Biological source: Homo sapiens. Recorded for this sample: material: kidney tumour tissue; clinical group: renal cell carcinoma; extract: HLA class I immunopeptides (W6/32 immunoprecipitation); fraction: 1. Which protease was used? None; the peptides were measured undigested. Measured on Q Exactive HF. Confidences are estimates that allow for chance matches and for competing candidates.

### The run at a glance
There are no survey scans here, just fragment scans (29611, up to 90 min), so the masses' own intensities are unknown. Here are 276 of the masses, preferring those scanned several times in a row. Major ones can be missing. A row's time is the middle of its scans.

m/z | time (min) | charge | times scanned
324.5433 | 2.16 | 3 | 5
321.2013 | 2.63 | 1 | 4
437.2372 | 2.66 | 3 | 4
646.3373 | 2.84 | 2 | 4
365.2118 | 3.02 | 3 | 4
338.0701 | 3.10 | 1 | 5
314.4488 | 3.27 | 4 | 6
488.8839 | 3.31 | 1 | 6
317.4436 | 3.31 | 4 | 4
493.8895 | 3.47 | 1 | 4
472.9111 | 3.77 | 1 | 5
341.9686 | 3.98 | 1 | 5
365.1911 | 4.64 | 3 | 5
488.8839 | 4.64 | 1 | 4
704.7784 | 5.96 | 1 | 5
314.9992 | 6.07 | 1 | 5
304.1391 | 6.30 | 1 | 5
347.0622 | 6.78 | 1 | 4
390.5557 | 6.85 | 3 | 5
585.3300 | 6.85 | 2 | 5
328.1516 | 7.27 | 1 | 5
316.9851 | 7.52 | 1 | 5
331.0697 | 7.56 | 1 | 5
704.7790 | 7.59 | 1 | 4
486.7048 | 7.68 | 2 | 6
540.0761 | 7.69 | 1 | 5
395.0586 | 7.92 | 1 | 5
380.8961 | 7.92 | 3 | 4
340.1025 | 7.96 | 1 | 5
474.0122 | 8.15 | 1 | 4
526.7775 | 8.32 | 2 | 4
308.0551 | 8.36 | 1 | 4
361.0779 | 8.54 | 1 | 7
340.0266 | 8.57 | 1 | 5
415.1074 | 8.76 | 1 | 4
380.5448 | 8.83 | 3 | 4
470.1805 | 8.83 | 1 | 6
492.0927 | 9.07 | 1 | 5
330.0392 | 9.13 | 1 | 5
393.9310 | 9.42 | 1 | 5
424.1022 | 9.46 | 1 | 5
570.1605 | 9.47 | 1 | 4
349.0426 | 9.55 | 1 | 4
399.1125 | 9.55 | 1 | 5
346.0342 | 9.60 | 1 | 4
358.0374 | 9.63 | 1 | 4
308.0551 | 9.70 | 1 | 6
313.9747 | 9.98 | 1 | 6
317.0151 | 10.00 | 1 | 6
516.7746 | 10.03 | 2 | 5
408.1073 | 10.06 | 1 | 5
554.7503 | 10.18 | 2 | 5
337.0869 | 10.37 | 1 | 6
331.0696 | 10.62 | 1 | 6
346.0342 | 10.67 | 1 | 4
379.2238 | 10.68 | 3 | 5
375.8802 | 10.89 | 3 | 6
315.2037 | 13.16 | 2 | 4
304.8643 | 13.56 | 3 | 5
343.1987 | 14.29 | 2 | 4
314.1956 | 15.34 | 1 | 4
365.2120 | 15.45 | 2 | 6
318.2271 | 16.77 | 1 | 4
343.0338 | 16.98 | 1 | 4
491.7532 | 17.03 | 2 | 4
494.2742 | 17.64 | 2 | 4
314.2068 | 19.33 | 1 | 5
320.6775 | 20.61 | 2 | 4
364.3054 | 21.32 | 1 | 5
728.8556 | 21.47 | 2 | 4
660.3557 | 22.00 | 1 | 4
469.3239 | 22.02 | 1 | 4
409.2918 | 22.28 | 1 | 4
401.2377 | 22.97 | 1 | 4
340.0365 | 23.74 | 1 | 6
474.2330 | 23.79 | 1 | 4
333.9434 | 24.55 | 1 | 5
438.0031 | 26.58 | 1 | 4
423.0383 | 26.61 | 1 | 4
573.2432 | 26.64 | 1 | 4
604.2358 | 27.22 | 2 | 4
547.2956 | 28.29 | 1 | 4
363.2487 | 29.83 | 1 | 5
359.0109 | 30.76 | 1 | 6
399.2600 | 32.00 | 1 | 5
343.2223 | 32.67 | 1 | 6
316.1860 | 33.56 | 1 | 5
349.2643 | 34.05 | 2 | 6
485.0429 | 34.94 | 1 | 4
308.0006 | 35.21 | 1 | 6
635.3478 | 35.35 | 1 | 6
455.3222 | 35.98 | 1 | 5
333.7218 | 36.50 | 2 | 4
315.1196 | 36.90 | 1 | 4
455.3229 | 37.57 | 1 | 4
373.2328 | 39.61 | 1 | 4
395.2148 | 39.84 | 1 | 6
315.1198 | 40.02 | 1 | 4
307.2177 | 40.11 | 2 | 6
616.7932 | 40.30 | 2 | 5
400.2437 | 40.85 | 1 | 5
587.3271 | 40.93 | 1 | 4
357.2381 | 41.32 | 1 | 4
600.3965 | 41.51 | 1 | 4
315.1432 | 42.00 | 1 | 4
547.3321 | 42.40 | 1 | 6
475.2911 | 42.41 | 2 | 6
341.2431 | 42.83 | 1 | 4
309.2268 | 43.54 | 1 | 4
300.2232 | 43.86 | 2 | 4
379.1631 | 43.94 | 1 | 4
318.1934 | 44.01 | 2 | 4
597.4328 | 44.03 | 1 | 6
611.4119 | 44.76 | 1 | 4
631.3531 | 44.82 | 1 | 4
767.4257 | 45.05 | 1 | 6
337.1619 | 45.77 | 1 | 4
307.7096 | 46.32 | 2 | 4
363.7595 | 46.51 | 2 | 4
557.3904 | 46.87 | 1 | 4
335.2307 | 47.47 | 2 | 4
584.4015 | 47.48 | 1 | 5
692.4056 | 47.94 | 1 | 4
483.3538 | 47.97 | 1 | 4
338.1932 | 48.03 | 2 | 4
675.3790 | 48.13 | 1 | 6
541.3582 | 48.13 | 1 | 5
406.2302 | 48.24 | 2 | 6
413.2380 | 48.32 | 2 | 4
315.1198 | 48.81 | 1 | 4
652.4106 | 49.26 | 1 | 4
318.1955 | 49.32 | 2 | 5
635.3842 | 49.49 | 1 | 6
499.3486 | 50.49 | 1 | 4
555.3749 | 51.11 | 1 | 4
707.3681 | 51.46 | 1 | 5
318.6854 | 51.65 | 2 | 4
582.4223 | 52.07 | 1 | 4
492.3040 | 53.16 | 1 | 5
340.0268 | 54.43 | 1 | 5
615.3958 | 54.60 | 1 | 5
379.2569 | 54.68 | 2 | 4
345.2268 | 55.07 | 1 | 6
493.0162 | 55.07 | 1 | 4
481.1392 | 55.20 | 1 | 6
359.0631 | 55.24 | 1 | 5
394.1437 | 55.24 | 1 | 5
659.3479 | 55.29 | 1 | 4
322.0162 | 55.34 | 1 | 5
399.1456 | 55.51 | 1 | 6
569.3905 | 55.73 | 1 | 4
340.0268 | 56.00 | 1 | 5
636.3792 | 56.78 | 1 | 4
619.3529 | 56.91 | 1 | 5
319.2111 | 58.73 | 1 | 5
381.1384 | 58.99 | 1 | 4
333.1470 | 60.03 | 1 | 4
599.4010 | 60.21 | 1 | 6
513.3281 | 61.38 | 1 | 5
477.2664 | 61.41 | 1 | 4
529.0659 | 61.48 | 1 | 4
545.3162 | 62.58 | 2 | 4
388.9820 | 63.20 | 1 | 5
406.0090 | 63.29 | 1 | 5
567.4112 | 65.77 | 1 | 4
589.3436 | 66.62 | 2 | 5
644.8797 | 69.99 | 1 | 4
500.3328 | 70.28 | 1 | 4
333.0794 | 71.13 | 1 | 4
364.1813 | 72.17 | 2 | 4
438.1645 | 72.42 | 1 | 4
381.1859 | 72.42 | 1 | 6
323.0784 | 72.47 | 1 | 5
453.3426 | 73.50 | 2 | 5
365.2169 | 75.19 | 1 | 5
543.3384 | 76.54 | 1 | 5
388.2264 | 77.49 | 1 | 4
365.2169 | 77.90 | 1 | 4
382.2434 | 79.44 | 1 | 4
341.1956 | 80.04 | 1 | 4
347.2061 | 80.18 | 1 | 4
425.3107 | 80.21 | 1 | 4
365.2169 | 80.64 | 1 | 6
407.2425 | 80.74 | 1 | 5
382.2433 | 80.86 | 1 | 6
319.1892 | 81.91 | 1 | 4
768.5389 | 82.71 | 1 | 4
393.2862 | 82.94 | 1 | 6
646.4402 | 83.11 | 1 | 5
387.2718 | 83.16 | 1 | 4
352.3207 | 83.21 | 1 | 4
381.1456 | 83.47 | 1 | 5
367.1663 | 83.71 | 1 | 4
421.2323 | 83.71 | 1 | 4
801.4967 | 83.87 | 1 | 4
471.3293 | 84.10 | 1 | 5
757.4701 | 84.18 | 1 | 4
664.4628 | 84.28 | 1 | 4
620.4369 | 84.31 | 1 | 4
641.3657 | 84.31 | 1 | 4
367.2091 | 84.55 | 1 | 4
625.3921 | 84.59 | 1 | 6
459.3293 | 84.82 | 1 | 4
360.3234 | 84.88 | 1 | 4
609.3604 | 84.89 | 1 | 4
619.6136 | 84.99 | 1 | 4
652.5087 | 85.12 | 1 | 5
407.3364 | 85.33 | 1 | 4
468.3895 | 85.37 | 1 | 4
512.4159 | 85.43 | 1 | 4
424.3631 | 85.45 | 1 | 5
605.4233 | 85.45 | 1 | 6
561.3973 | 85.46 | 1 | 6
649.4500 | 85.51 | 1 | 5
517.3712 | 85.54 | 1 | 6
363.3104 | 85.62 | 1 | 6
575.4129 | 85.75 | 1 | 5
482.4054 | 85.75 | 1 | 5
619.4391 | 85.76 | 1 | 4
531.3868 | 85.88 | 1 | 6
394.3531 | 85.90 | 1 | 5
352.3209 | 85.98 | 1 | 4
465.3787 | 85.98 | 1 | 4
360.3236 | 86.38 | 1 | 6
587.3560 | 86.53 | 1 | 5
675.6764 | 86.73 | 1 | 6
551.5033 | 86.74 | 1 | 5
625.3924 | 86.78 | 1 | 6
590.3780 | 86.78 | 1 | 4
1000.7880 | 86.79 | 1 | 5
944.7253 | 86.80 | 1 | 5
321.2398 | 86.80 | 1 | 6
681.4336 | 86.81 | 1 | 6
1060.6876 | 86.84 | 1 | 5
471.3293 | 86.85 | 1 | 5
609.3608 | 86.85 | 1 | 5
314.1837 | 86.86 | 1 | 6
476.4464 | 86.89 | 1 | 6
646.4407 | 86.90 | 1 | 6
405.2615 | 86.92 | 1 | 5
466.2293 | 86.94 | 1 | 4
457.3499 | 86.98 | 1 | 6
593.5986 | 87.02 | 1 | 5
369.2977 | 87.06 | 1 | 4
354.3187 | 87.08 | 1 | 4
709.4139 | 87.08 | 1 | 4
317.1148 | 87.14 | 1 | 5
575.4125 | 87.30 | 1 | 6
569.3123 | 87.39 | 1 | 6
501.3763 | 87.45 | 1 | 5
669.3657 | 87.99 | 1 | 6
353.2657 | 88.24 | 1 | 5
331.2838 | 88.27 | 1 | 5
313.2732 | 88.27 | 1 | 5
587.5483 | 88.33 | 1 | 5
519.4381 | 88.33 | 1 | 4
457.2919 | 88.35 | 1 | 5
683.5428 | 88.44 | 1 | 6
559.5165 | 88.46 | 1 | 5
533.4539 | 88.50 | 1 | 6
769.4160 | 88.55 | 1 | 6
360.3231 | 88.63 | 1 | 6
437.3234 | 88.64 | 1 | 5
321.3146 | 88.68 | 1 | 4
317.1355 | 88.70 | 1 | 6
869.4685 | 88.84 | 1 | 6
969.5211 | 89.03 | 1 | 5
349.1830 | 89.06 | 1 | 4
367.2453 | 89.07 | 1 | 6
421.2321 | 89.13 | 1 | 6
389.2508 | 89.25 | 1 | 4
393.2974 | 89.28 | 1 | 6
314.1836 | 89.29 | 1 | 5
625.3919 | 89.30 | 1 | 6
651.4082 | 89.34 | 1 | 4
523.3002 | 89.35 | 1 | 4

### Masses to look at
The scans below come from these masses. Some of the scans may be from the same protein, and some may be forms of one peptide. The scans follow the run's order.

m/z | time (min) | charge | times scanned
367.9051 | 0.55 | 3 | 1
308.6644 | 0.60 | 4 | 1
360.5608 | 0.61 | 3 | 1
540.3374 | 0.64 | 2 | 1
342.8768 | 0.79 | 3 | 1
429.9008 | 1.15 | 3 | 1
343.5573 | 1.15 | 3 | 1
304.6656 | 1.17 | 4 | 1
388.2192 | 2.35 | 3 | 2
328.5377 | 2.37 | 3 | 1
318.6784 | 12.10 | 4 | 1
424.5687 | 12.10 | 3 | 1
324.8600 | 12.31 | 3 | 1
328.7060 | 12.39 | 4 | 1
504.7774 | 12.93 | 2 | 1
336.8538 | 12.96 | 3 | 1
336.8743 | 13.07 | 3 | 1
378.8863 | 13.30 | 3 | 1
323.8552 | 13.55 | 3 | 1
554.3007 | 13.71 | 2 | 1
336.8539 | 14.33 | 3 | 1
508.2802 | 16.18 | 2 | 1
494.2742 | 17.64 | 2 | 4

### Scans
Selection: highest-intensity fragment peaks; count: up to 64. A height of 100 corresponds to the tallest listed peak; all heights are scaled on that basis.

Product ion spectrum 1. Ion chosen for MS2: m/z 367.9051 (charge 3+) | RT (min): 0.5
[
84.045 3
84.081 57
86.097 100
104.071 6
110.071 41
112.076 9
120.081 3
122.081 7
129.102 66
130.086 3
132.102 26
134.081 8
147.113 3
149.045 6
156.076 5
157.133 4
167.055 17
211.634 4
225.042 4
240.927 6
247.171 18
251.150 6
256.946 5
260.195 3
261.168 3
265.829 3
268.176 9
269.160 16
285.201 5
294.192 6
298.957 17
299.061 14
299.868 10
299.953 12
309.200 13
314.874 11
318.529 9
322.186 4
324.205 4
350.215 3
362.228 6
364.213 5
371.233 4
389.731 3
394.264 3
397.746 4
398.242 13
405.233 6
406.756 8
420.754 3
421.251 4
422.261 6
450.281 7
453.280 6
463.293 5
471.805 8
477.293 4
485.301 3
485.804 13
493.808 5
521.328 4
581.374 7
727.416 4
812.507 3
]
Fragment matches:
m/z 132.102: y1
m/z 269.160: y2
m/z 453.280: y4
m/z 581.374: y5
m/z 285.201: b2
m/z 422.261: b3
m/z 211.634: b3^2+
m/z 521.328: b4
m/z 261.168: b4^2+
m/z 485.804: b8^2+
m/z 251.150: y2-H2O
m/z 268.176: b2-NH3
m/z 405.233: b3-NH3
m/z 477.293: b8-NH3^2+
m/z 394.264: a3
m/z 362.228: precursor-NH3^3+
m/z 322.186: int(ALH)
m/z 450.281: int(KALH)
m/z 84.081: immonium K-NH3
m/z 86.097: immonium L/I
m/z 110.071: immonium H
Matches:
- KRHVKALHL (near certain)

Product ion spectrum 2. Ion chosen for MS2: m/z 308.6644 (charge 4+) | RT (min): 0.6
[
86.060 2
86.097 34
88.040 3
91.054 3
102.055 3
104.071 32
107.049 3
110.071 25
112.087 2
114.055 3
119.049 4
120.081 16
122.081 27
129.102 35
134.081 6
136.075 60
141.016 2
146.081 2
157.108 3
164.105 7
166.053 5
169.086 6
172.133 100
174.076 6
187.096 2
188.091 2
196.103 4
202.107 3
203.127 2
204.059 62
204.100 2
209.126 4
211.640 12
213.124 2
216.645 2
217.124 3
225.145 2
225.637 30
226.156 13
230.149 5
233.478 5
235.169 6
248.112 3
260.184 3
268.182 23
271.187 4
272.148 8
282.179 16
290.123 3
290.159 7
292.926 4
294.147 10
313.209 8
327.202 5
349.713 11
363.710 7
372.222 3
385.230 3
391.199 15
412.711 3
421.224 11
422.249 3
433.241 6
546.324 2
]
Fragment matches:
m/z 166.053: y1
m/z 294.147: y2
m/z 391.199: y3
m/z 196.103: y3^2+
m/z 313.209: b2
m/z 157.108: b2^2+
m/z 225.637: b3^2+
m/z 282.179: b4^2+
m/z 363.710: b5^2+
m/z 421.224: b6^2+
m/z 102.055: y1-CH4SO
m/z 230.149: y2-CH4SO
m/z 327.202: y3-CH4SO
m/z 164.105: y3-CH4SO^2+
m/z 433.241: b3-NH3
m/z 217.124: b3-NH3^2+
m/z 546.324: b4-NH3
m/z 412.711: b6-NH3^2+
m/z 86.097: immonium L/I
m/z 88.040: immonium D
m/z 110.071: immonium H
m/z 112.087: immonium R-NH3
m/z 136.075: immonium Y
Matches:
- RRHLYDPKM(+15.99) (near certain)

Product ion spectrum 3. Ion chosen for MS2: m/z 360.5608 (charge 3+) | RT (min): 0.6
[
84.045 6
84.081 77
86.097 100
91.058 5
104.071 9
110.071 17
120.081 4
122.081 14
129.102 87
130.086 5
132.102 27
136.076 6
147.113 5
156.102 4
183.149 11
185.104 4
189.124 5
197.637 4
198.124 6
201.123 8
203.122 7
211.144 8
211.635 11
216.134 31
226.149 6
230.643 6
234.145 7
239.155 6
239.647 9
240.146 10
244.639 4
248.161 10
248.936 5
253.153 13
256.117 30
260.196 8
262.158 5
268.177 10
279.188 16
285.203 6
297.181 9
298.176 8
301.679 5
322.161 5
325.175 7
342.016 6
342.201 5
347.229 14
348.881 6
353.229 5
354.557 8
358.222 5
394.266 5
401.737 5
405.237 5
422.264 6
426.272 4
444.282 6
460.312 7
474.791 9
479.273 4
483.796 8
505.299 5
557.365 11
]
Fragment matches:
m/z 132.102: y1
m/z 260.196: y2
m/z 347.229: y3
m/z 460.312: y4
m/z 557.365: y5
m/z 279.188: y5^2+
m/z 285.203: b2
m/z 422.264: b3
m/z 211.635: b3^2+
m/z 262.158: b4^2+
m/z 474.791: b8^2+
m/z 268.177: b2-NH3
m/z 405.237: b3-NH3
m/z 203.122: b3-NH3^2+
m/z 505.299: b4-H2O
m/z 253.153: b4-H2O^2+
m/z 301.679: b5-H2O^2+
m/z 358.222: b6-H2O^2+
m/z 401.737: b7-H2O^2+
m/z 394.266: a3
m/z 354.557: precursor-H2O^3+
m/z 298.176: int(PLS)
m/z 426.272: int(PLSK)
m/z 84.081: immonium K-NH3
m/z 86.097: immonium L/I
m/z 110.071: immonium H
Matches:
- KRHTPLSKL (near certain)

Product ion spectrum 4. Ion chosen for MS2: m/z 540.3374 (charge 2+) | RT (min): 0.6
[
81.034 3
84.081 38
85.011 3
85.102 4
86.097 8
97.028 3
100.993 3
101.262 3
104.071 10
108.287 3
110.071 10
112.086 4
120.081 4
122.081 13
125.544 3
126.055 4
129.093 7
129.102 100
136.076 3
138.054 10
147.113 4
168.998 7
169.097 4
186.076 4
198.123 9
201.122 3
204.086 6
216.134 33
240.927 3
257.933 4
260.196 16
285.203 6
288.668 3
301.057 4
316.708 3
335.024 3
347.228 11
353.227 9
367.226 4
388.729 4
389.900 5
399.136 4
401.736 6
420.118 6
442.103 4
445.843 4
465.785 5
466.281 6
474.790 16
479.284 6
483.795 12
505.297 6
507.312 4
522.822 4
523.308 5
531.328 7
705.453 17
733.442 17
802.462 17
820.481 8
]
Same neutral mass as scan 3, at another charge and at about the same time. Shared peaks include that scan's b2, b8^2+, y2 and y3.
Fragment matches:
m/z 260.196: y2
m/z 347.228: y3
m/z 285.203: b2
m/z 523.308: b4
m/z 733.442: b6
m/z 367.226: b6^2+
m/z 820.481: b7
m/z 474.790: b8^2+
m/z 505.297: b4-H2O
m/z 802.462: b7-H2O
m/z 401.736: b7-H2O^2+
m/z 465.785: b8-H2O^2+
m/z 466.281: b8-NH3^2+
m/z 705.453: a6
m/z 531.328: precursor-H2O^2+
m/z 84.081: immonium K-NH3
m/z 86.097: immonium L/I
m/z 110.071: immonium H
m/z 112.086: immonium R-NH3
Matches:
- KRHTPLSKL (near certain)

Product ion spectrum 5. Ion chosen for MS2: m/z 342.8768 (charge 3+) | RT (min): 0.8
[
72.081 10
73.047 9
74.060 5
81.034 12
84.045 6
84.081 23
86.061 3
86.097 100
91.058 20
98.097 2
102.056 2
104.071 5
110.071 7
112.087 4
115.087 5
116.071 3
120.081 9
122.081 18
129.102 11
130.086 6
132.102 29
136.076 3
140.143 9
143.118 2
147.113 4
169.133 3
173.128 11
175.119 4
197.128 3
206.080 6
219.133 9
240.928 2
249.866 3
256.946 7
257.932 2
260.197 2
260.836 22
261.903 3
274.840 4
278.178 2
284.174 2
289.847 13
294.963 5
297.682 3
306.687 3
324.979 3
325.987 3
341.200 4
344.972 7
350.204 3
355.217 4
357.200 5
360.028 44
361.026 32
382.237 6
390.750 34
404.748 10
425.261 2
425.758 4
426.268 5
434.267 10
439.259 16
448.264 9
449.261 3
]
Fragment matches:
m/z 132.102: y1
m/z 219.133: y2
m/z 278.178: b4^2+
m/z 306.687: b5^2+
m/z 355.217: b6^2+
m/z 404.748: b7^2+
m/z 448.264: b8^2+
m/z 297.682: b5-H2O^2+
m/z 439.259: b8-H2O^2+
m/z 72.081: immonium V
m/z 84.081: immonium K-NH3
m/z 86.097: immonium L/I
m/z 112.087: immonium R-NH3
Matches:
- RRNKGPVSI (near certain)

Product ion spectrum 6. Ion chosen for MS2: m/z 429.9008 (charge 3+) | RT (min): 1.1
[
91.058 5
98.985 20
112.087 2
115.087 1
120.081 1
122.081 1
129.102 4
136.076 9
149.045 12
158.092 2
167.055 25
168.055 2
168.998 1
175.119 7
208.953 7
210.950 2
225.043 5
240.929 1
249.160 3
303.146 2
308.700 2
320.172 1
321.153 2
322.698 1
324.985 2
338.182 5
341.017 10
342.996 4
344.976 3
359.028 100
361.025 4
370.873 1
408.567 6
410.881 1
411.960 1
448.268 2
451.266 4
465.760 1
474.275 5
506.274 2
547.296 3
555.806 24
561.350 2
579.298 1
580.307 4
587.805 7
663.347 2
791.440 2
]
Fragment matches:
m/z 175.119: y1
m/z 338.182: y2
m/z 451.266: y3
m/z 580.307: y4
m/z 506.274: y7^2+
m/z 587.805: y8^2+
m/z 561.350: b4
m/z 158.092: y1-NH3
m/z 320.172: y2-H2O
m/z 321.153: y2-NH3
m/z 663.347: y5-CH4SO
m/z 791.440: y6-CH4SO
m/z 474.275: y7-CH4SO^2+
m/z 555.806: y8-CH4SO^2+
m/z 249.160: a2
m/z 408.567: precursor-CH4SO^3+
m/z 112.087: immonium R-NH3
m/z 136.076: immonium Y
Matches:
- LYRKM(+15.99)EIYR (very likely)

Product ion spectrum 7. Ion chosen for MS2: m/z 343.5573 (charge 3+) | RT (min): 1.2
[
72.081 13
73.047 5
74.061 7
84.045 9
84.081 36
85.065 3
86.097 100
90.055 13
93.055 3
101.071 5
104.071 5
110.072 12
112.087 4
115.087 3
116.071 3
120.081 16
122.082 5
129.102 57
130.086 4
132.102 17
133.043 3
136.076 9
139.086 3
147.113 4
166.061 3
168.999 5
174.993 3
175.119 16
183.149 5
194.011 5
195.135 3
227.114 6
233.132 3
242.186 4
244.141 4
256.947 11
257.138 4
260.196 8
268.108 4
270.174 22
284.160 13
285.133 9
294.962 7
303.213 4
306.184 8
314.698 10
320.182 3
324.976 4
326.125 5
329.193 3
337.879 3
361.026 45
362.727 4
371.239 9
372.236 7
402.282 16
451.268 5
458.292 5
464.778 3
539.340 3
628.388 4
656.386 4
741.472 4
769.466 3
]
Fragment matches:
m/z 132.102: y1
m/z 260.196: y2
m/z 244.141: b2
m/z 372.236: b3
m/z 656.386: b6
m/z 769.466: b7
m/z 242.186: y2-H2O
m/z 227.114: b2-NH3
m/z 320.182: b6-NH3^2+
m/z 628.388: a6
m/z 741.472: a7
m/z 337.879: precursor-NH3^3+
m/z 72.081: immonium V
m/z 84.045: immonium Q-NH3
m/z 84.081: immonium K-NH3
m/z 86.097: immonium L/I
m/z 101.071: immonium Q
m/z 112.087: immonium R-NH3
Matches:
- SRKQGVIKL (very likely)
- ISRKQGVIK (long shot)

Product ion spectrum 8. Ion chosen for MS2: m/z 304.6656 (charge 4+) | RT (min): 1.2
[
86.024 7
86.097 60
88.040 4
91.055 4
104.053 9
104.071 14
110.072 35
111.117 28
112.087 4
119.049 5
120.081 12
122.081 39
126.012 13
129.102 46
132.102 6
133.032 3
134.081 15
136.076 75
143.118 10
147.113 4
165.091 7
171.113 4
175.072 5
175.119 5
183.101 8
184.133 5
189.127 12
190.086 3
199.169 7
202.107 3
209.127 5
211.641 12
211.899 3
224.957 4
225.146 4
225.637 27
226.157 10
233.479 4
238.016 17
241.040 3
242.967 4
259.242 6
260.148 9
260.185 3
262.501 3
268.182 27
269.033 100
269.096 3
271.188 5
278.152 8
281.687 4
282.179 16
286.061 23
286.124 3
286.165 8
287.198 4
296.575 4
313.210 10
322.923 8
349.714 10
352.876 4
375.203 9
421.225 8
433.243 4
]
Relative to scan 2, the neutral mass is about 16.00 Da lighter. Recurring here: scan 2's b2, b3^2+, b4^2+ and b6^2+. Shifted by that mass: that scan's y2 to 278.152, y3 to 375.203.
Fragment matches:
m/z 278.152: y2
m/z 375.203: y3
m/z 313.210: b2
m/z 225.637: b3^2+
m/z 282.179: b4^2+
m/z 421.225: b6^2+
m/z 433.243: b3-NH3
m/z 86.097: immonium L/I
m/z 88.040: immonium D
m/z 104.053: immonium M
m/z 110.072: immonium H
m/z 112.087: immonium R-NH3
m/z 136.076: immonium Y
Matches:
- RRHLYDPKM (near certain)

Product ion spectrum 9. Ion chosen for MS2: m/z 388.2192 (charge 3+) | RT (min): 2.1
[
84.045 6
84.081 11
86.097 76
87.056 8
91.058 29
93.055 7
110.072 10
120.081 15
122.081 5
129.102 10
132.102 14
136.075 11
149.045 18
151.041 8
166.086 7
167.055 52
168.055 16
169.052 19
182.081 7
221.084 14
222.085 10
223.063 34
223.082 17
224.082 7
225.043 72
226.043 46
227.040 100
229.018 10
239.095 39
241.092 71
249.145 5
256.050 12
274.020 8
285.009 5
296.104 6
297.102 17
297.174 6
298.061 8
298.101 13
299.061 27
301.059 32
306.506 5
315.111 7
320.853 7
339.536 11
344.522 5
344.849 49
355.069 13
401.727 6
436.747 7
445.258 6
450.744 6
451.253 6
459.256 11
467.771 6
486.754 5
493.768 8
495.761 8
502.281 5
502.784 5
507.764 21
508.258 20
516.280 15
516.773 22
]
Fragment matches:
m/z 132.102: y1
m/z 459.256: b7^2+
m/z 516.280: b8^2+
m/z 450.744: b7-NH3^2+
m/z 507.764: b8-NH3^2+
m/z 84.045: immonium E-H2O
m/z 86.097: immonium L/I
m/z 87.056: immonium N
m/z 120.081: immonium F
Matches:
- RRRFETANL (likely)

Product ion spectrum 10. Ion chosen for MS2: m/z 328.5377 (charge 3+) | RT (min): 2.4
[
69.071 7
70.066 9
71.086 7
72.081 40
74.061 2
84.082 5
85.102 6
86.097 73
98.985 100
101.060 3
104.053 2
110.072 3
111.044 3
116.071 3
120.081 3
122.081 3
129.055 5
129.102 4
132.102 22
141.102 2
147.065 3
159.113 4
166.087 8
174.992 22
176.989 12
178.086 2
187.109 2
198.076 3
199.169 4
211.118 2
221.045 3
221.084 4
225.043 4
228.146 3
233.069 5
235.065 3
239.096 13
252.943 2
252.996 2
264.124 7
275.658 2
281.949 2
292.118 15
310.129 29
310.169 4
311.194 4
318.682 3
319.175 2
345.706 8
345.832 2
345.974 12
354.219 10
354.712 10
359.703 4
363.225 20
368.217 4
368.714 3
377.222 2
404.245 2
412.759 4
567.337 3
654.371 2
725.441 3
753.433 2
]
Fragment matches:
m/z 132.102: y1
m/z 228.146: b2
m/z 567.337: b5
m/z 654.371: b6
m/z 753.433: b7
m/z 377.222: b7^2+
m/z 211.118: b2-NH3
m/z 275.658: b5-NH3^2+
m/z 318.682: b6-H2O^2+
m/z 319.175: b6-NH3^2+
m/z 368.217: b7-H2O^2+
m/z 368.714: b7-NH3^2+
m/z 725.441: a7
m/z 70.066: immonium P
m/z 72.081: immonium V
m/z 84.082: immonium K-NH3
m/z 86.097: immonium L/I
Matches:
- ARKPNSVVI (very likely)

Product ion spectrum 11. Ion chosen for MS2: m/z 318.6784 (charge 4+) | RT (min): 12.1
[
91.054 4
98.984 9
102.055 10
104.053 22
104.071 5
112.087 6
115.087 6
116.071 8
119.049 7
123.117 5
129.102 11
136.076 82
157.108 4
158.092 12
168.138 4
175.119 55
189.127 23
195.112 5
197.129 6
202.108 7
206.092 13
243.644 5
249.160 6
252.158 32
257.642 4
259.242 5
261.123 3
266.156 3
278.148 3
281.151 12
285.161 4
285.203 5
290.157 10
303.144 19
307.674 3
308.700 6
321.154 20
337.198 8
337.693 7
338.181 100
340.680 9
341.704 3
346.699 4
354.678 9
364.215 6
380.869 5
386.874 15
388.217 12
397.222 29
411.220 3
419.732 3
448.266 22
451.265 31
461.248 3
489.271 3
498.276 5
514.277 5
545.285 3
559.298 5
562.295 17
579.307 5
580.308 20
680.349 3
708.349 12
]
Compared with scan 6, this peptide measures about 16.00 Da lighter. Shared peaks include that scan's y1, y2, y3 and y4. Shifted by that mass, divided by the ion's charge: scan 6's y7^2+ to 498.276.
Fragment matches:
m/z 175.119: y1
m/z 338.181: y2
m/z 451.265: y3
m/z 580.308: y4
m/z 498.276: y7^2+
m/z 386.874: y8^3+
m/z 346.699: b5^2+
m/z 411.220: b6^2+
m/z 157.108: y1-H2O
m/z 158.092: y1-NH3
m/z 321.154: y2-NH3
m/z 562.295: y4-H2O
m/z 489.271: y7-H2O^2+
m/z 337.693: b5-H2O^2+
m/z 249.160: a2
m/z 285.203: int(RK)
m/z 448.266: int(YRK)
m/z 545.285: int(RKME)
m/z 579.307: int(YRKM)
m/z 102.055: immonium E
m/z 104.053: immonium M
m/z 112.087: immonium R-NH3
m/z 136.076: immonium Y
Matches:
- LYRKMEIYR (near certain)

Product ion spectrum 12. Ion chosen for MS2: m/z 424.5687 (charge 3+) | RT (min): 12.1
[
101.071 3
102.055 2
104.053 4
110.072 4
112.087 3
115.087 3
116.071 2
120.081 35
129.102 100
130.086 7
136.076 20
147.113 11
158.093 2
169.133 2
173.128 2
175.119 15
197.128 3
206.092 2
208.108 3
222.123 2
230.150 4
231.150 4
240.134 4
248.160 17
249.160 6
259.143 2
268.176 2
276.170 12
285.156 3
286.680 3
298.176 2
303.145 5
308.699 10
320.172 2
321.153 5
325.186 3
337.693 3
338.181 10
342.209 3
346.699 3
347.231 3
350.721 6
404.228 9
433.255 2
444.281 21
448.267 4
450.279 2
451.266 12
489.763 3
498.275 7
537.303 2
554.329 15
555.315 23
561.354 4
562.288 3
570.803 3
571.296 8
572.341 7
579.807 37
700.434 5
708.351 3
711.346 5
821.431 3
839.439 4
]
The same neutral mass as scan 11, at another charge and at about the same time. Recurring here: that scan's b5^2+, y1, y2, y3 and y7^2+.
Fragment matches:
m/z 175.119: y1
m/z 338.181: y2
m/z 451.266: y3
m/z 711.346: y5
m/z 839.439: y6
m/z 498.275: y7^2+
m/z 579.807: y8^2+
m/z 433.255: b3
m/z 561.354: b4
m/z 346.699: b5^2+
m/z 821.431: b6
m/z 158.093: y1-NH3
m/z 320.172: y2-H2O
m/z 321.153: y2-NH3
m/z 489.763: y7-NH3^2+
m/z 570.803: y8-H2O^2+
m/z 571.296: y8-NH3^2+
m/z 259.143: b2-H2O
m/z 337.693: b5-H2O^2+
m/z 249.160: a2
m/z 448.267: int(YRK)
m/z 102.055: immonium E
m/z 104.053: immonium M
m/z 112.087: immonium R-NH3
m/z 136.076: immonium Y
Matches:
- LYRKMEIYR (near certain)

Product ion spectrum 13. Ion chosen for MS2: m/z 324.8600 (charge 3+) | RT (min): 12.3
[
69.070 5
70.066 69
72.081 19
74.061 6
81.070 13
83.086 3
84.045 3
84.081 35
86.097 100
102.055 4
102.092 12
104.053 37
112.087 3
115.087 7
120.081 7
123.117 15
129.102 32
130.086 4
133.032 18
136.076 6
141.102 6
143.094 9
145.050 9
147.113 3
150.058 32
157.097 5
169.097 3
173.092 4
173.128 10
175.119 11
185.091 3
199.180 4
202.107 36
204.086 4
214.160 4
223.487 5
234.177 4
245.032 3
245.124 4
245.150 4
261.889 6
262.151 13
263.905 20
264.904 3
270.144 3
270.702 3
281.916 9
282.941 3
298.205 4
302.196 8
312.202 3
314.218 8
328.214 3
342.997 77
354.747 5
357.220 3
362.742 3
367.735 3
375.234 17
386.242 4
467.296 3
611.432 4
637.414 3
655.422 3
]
Fragment matches:
m/z 150.058: y1
m/z 655.422: b6
m/z 328.214: b6^2+
m/z 637.414: b6-H2O
m/z 367.735: b7-H2O^2+
m/z 70.066: immonium P
m/z 84.081: immonium K-NH3
m/z 86.097: immonium L/I
m/z 104.053: immonium M
m/z 112.087: immonium R-NH3
Matches:
- GRKLISPAM (toss-up)

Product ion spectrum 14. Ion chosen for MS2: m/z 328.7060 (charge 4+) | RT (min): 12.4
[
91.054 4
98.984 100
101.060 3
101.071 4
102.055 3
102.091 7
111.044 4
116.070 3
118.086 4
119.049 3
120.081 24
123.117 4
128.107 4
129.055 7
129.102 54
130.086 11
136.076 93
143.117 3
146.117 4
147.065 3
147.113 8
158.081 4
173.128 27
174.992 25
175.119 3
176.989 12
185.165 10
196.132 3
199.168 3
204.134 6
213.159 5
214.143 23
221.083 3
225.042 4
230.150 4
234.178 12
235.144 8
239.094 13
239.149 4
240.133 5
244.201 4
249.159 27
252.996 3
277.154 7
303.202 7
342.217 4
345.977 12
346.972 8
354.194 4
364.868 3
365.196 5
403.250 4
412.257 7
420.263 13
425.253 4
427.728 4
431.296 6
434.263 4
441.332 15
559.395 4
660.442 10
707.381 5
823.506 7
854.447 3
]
Fragment matches:
m/z 147.113: y1
m/z 204.134: y2
m/z 303.202: y3
m/z 431.296: y4
m/z 559.395: y5
m/z 660.442: y6
m/z 823.506: y7
m/z 412.257: y7^2+
m/z 213.159: b2
m/z 129.102: y1-H2O
m/z 130.086: y1-NH3
m/z 403.250: y7-H2O^2+
m/z 185.165: a2
m/z 136.076: immonium Y
Matches:
- IVYLYTKKVGK (near certain)

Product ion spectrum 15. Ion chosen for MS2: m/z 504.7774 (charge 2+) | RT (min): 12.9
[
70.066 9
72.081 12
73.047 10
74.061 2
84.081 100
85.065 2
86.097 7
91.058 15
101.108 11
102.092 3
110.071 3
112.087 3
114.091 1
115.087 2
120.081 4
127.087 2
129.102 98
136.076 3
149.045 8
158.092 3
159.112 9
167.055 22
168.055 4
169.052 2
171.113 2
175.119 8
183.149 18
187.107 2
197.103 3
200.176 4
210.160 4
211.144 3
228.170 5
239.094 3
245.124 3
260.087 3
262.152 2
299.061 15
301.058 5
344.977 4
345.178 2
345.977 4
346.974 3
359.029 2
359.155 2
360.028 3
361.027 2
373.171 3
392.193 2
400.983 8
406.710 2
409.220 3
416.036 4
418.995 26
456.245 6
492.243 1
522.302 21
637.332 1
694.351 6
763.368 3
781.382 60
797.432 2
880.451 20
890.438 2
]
Fragment matches:
m/z 175.119: y1
m/z 262.152: y2
m/z 409.220: y3
m/z 522.302: y4
m/z 637.332: y5
m/z 694.351: y6
m/z 781.382: y7
m/z 880.451: y8
m/z 228.170: b2
m/z 158.092: y1-NH3
m/z 245.124: y2-NH3
m/z 392.193: y3-NH3
m/z 763.368: y7-H2O
m/z 210.160: b2-H2O
m/z 211.144: b2-NH3
m/z 101.108: a1
m/z 200.176: a2
m/z 260.087: int(SGD)
m/z 359.155: int(VSGD)
m/z 373.171: int(SGDI)
m/z 72.081: immonium V
m/z 84.081: immonium K-NH3
m/z 86.097: immonium L/I
m/z 112.087: immonium R-NH3
m/z 120.081: immonium F
Matches:
- KVSGDIFSR (near certain)

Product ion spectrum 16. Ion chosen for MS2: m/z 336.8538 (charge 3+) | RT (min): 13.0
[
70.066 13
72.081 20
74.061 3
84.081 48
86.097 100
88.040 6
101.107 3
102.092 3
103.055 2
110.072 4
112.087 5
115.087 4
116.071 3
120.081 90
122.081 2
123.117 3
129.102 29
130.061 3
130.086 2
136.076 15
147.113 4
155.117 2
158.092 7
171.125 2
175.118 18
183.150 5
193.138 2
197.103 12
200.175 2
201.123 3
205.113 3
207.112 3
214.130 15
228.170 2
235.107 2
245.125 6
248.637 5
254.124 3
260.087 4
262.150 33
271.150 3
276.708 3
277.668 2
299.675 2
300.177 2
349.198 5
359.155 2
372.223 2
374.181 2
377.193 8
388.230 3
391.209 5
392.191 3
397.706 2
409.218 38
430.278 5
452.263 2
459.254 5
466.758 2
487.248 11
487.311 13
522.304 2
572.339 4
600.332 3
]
Same neutral mass as scan 15, in a different charge state and at about the same time. The peaks in common include scan 15's b2, y1, y2, y3 and y4.
Fragment matches:
m/z 175.118: y1
m/z 262.150: y2
m/z 409.218: y3
m/z 205.113: y3^2+
m/z 522.304: y4
m/z 228.170: b2
m/z 372.223: b4
m/z 487.248: b5
m/z 600.332: b6
m/z 158.092: y1-NH3
m/z 245.125: y2-NH3
m/z 391.209: y3-H2O
m/z 392.191: y3-NH3
m/z 101.107: a1
m/z 200.175: a2
m/z 459.254: a5
m/z 572.339: a6
m/z 207.112: int(FS-CO)
m/z 235.107: int(FS)
m/z 260.087: int(SGD)
m/z 359.155: int(VSGD)
m/z 72.081: immonium V
m/z 84.081: immonium K-NH3
m/z 86.097: immonium L/I
m/z 88.040: immonium D
m/z 112.087: immonium R-NH3
m/z 120.081: immonium F
Matches:
- KVSGDIFSR (near certain)

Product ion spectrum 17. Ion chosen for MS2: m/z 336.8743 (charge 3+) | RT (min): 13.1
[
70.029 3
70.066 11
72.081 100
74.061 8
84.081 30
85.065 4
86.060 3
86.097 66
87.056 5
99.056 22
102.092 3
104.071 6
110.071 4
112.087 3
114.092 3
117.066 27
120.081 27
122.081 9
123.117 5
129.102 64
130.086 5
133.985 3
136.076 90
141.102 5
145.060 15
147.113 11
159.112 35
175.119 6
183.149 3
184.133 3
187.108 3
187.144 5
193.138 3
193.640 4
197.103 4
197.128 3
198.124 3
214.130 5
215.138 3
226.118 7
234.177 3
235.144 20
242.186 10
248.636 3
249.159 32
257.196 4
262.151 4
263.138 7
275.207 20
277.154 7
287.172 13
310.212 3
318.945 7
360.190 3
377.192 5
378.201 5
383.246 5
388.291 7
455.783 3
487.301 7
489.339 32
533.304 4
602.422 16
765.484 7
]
Fragment matches:
m/z 147.113: y1
m/z 74.061: y1^2+
m/z 275.207: y2
m/z 388.291: y3
m/z 489.339: y4
m/z 602.422: y5
m/z 765.484: y6
m/z 383.246: y6^2+
m/z 145.060: b2
m/z 129.102: y1-H2O
m/z 130.086: y1-NH3
m/z 257.196: y2-H2O
m/z 226.118: b3-H2O
m/z 117.066: a2
m/z 159.112: int(SV-CO)
m/z 187.108: int(SV)
m/z 187.144: int(IT-CO)
m/z 197.128: int(IT-H2O)
m/z 215.138: int(IT)
m/z 235.144: int(VY-CO)
m/z 242.186: int(LK)
m/z 249.159: int(YI-CO)
m/z 263.138: int(VY)
m/z 277.154: int(YI)
m/z 360.190: int(YIT-H2O)
m/z 378.201: int(YIT)
m/z 72.081: immonium V
m/z 84.081: immonium K-NH3
m/z 86.097: immonium L/I
m/z 136.076: immonium Y
Matches:
- GSVYITLKK (near certain)

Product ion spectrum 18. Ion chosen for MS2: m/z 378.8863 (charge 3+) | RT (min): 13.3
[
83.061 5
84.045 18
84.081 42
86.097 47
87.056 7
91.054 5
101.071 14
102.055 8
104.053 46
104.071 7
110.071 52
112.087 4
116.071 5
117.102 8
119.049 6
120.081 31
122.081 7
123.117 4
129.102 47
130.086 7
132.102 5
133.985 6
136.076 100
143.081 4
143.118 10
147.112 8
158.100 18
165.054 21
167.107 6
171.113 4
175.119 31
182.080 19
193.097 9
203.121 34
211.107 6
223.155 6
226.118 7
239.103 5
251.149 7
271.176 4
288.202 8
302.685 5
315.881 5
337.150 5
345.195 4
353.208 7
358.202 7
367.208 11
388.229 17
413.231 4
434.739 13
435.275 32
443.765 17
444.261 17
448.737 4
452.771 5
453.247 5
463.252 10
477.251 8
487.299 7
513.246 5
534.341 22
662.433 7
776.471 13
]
Fragment matches:
m/z 175.119: y1
m/z 288.202: y2
m/z 435.275: y3
m/z 534.341: y4
m/z 662.433: y5
m/z 776.471: y6
m/z 452.771: y7^2+
m/z 271.176: y2-NH3
m/z 444.261: y7-NH3^2+
m/z 203.121: a2
m/z 84.045: immonium Q-NH3
m/z 84.081: immonium K-NH3
m/z 86.097: immonium L/I
m/z 87.056: immonium N
m/z 101.071: immonium Q
m/z 104.053: immonium M
m/z 112.087: immonium R-NH3
m/z 120.081: immonium F
Matches:
- MVQNKVFLR (near certain)

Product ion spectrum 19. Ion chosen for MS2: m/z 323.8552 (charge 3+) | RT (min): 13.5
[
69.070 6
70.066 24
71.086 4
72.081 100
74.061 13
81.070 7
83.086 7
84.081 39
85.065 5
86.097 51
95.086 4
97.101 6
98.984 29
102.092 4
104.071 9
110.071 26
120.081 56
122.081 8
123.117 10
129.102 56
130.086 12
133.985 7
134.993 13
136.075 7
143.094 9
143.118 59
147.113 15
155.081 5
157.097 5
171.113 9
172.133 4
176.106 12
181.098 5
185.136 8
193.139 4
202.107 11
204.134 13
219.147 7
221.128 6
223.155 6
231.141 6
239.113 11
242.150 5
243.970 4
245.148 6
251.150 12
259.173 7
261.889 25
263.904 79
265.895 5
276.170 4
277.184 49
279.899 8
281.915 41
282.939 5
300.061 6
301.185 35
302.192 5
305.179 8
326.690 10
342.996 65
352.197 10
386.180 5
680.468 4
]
Fragment matches:
m/z 147.113: y1
m/z 74.061: y1^2+
m/z 204.134: y2
m/z 301.185: y3
m/z 276.170: y5^2+
m/z 326.690: y6^2+
m/z 171.113: b2
m/z 129.102: y1-H2O
m/z 130.086: y1-NH3
m/z 143.118: a2
m/z 352.197: int(THL)
m/z 386.180: int(FTH)
m/z 70.066: immonium P
m/z 72.081: immonium V
m/z 84.081: immonium K-NH3
m/z 86.097: immonium L/I
m/z 110.071: immonium H
m/z 120.081: immonium F
Matches:
- AVFTHLPGK (near certain)

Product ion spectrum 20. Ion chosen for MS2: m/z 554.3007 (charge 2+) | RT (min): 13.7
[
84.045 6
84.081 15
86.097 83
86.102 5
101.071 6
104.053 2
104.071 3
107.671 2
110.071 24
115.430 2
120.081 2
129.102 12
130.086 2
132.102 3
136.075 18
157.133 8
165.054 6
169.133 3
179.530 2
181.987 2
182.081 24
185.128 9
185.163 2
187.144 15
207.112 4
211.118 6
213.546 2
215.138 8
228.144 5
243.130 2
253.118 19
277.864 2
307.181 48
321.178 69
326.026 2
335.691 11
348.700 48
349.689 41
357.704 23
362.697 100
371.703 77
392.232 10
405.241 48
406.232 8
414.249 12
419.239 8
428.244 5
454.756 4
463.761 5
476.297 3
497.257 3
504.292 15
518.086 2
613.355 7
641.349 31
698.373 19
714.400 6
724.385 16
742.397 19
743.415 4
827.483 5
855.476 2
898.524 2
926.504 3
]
Fragment matches:
m/z 182.081: y1
m/z 253.118: y2
m/z 228.144: b2
m/z 504.292: b4
m/z 641.349: b5
m/z 321.178: b5^2+
m/z 742.397: b6
m/z 371.703: b6^2+
m/z 855.476: b7
m/z 428.244: b7^2+
m/z 463.761: b8^2+
m/z 211.118: b2-NH3
m/z 724.385: b6-H2O
m/z 362.697: b6-H2O^2+
m/z 419.239: b7-H2O^2+
m/z 454.756: b8-H2O^2+
m/z 476.297: a4
m/z 613.355: a5
m/z 714.400: a6
m/z 827.483: a7
m/z 157.133: int(IA-CO)
m/z 185.128: int(IA)
m/z 187.144: int(TI-CO)
m/z 215.138: int(TI)
m/z 86.097: immonium L/I
m/z 110.071: immonium H
m/z 136.075: immonium Y
Matches:
- ARIYHTIAY (near certain)

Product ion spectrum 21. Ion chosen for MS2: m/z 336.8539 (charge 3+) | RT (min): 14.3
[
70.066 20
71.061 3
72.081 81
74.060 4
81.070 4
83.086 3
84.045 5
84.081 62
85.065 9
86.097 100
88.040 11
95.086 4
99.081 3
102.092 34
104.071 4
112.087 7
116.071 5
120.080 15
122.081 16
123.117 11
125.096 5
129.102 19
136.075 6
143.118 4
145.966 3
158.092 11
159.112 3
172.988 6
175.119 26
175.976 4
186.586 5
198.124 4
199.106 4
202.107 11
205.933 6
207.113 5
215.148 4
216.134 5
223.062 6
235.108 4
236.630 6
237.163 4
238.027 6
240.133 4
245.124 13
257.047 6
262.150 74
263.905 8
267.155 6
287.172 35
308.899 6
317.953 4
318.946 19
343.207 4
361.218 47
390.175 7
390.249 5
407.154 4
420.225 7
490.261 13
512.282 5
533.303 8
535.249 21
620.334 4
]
Fragment matches:
m/z 175.119: y1
m/z 262.150: y2
m/z 361.218: y3
m/z 216.134: b2
m/z 420.225: b4
m/z 535.249: b5
m/z 158.092: y1-NH3
m/z 245.124: y2-NH3
m/z 343.207: y3-H2O
m/z 198.124: b2-H2O
m/z 199.106: b2-NH3
m/z 207.113: int(SF-CO)
m/z 235.108: int(SF)
m/z 407.154: int(SFGD)
m/z 72.081: immonium V
m/z 84.081: immonium K-NH3
m/z 86.097: immonium L/I
m/z 88.040: immonium D
m/z 112.087: immonium R-NH3
m/z 120.080: immonium F
Matches:
- KSFGDLVSR (near certain)

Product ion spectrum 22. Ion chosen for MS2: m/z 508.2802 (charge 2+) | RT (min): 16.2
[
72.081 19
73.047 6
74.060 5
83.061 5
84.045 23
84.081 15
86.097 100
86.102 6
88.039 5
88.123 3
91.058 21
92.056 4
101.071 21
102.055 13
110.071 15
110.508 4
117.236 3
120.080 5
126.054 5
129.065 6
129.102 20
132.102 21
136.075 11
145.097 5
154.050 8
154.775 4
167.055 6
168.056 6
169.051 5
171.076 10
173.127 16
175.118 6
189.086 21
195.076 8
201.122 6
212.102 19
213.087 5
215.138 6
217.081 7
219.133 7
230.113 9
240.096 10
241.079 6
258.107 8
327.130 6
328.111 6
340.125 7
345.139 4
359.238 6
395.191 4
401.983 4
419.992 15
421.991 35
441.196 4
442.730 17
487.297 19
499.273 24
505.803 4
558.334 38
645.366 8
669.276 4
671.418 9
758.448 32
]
Fragment matches:
m/z 132.102: y1
m/z 359.238: y3
m/z 487.297: y4
m/z 558.334: y5
m/z 671.418: y6
m/z 758.448: y7
m/z 258.107: b2
m/z 345.139: b3
m/z 442.730: b8^2+
m/z 240.096: b2-H2O
m/z 241.079: b2-NH3
m/z 327.130: b3-H2O
m/z 328.111: b3-NH3
m/z 441.196: b4-NH3
m/z 101.071: a1
m/z 230.113: a2
m/z 499.273: precursor-H2O^2+
m/z 173.127: int(SL-CO)
m/z 189.086: int(ES-CO)
m/z 201.122: int(SL)
m/z 217.081: int(ES)
m/z 84.045: immonium E-H2O
m/z 86.097: immonium L/I
m/z 102.055: immonium E
Matches:
- QESLAQARL (near certain)

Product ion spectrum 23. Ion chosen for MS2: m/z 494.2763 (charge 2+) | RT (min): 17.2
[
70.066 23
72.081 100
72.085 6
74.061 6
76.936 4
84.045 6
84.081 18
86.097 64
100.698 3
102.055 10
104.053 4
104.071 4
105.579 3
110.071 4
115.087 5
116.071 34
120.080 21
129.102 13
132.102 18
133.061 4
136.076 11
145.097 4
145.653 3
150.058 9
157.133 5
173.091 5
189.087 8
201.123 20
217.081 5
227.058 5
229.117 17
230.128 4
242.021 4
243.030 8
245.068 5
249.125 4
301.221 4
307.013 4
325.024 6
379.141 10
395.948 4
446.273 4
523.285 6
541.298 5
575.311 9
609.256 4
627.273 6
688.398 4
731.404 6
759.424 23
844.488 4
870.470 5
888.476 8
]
Fragment matches:
m/z 132.102: y1
m/z 446.273: y4
m/z 575.311: y5
m/z 688.398: y6
m/z 759.424: y7
m/z 888.476: y8
m/z 229.117: b2
m/z 870.470: y8-H2O
m/z 201.123: a2
m/z 72.081: immonium V
m/z 74.061: immonium T
m/z 84.045: immonium E-H2O
m/z 86.097: immonium L/I
m/z 102.055: immonium E
Matches:
- VEAIERTGL (near certain)

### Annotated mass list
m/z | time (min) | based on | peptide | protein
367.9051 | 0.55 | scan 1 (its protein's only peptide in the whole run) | KRHVKALHL | ZNF395 (rests on one peptide)
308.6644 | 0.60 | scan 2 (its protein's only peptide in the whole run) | RRHLYDPKM(+15.99) | CNN3 (rests on one peptide)
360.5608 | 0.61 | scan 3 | KRHTPLSKL | SUMO2 (or a close relative)
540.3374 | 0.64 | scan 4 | KRHTPLSKL | SUMO2 (or a close relative)
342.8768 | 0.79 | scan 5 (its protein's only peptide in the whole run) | RRNKGPVSI | SF3A1 (rests on one peptide)
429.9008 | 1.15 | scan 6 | LYRKM(+15.99)EIYR | HDAC1 (or a close relative)
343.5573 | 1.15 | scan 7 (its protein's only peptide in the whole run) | SRKQGVIKL | MCRS1 (rests on one peptide)
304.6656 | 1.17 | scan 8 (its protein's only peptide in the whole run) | RRHLYDPKM | CNN3 (rests on one peptide)
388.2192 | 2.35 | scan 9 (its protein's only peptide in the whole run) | RRRFETANL (uncertain) | RBM12, if the peptide is right (rests on one peptide)
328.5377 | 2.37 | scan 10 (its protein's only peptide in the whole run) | ARKPNSVVI | DRG2 (rests on one peptide)
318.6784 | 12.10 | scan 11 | LYRKMEIYR | HDAC1 (or a close relative)
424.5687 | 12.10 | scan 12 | LYRKMEIYR | HDAC1 (or a close relative)
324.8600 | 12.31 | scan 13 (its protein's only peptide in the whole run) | GRKLISPAM (uncertain) | TBC1D5, if the peptide is right (rests on one peptide)
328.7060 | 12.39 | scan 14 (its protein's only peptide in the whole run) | IVYLYTKKVGK | RPL34 (rests on one peptide)
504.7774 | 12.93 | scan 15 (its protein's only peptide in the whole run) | KVSGDIFSR | WASHC1 (or a close relative) (rests on one peptide)
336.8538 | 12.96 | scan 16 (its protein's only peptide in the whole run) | KVSGDIFSR | WASHC1 (or a close relative) (rests on one peptide)
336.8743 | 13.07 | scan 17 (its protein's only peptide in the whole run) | GSVYITLKK | SRP14 (rests on one peptide)
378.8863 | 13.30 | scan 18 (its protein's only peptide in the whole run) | MVQNKVFLR | DOCK1 (rests on one peptide)
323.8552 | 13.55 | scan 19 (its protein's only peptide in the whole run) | AVFTHLPGK | EXOC6B (rests on one peptide)
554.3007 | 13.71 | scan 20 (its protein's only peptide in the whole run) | ARIYHTIAY | MGST1 (rests on one peptide)
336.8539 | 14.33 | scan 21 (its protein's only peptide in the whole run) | KSFGDLVSR | ZNF317 (rests on one peptide)
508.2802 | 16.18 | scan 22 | QESLAQARL | DDIT4
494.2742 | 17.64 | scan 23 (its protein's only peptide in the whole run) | VEAIERTGL | PIK3R2 (rests on one peptide)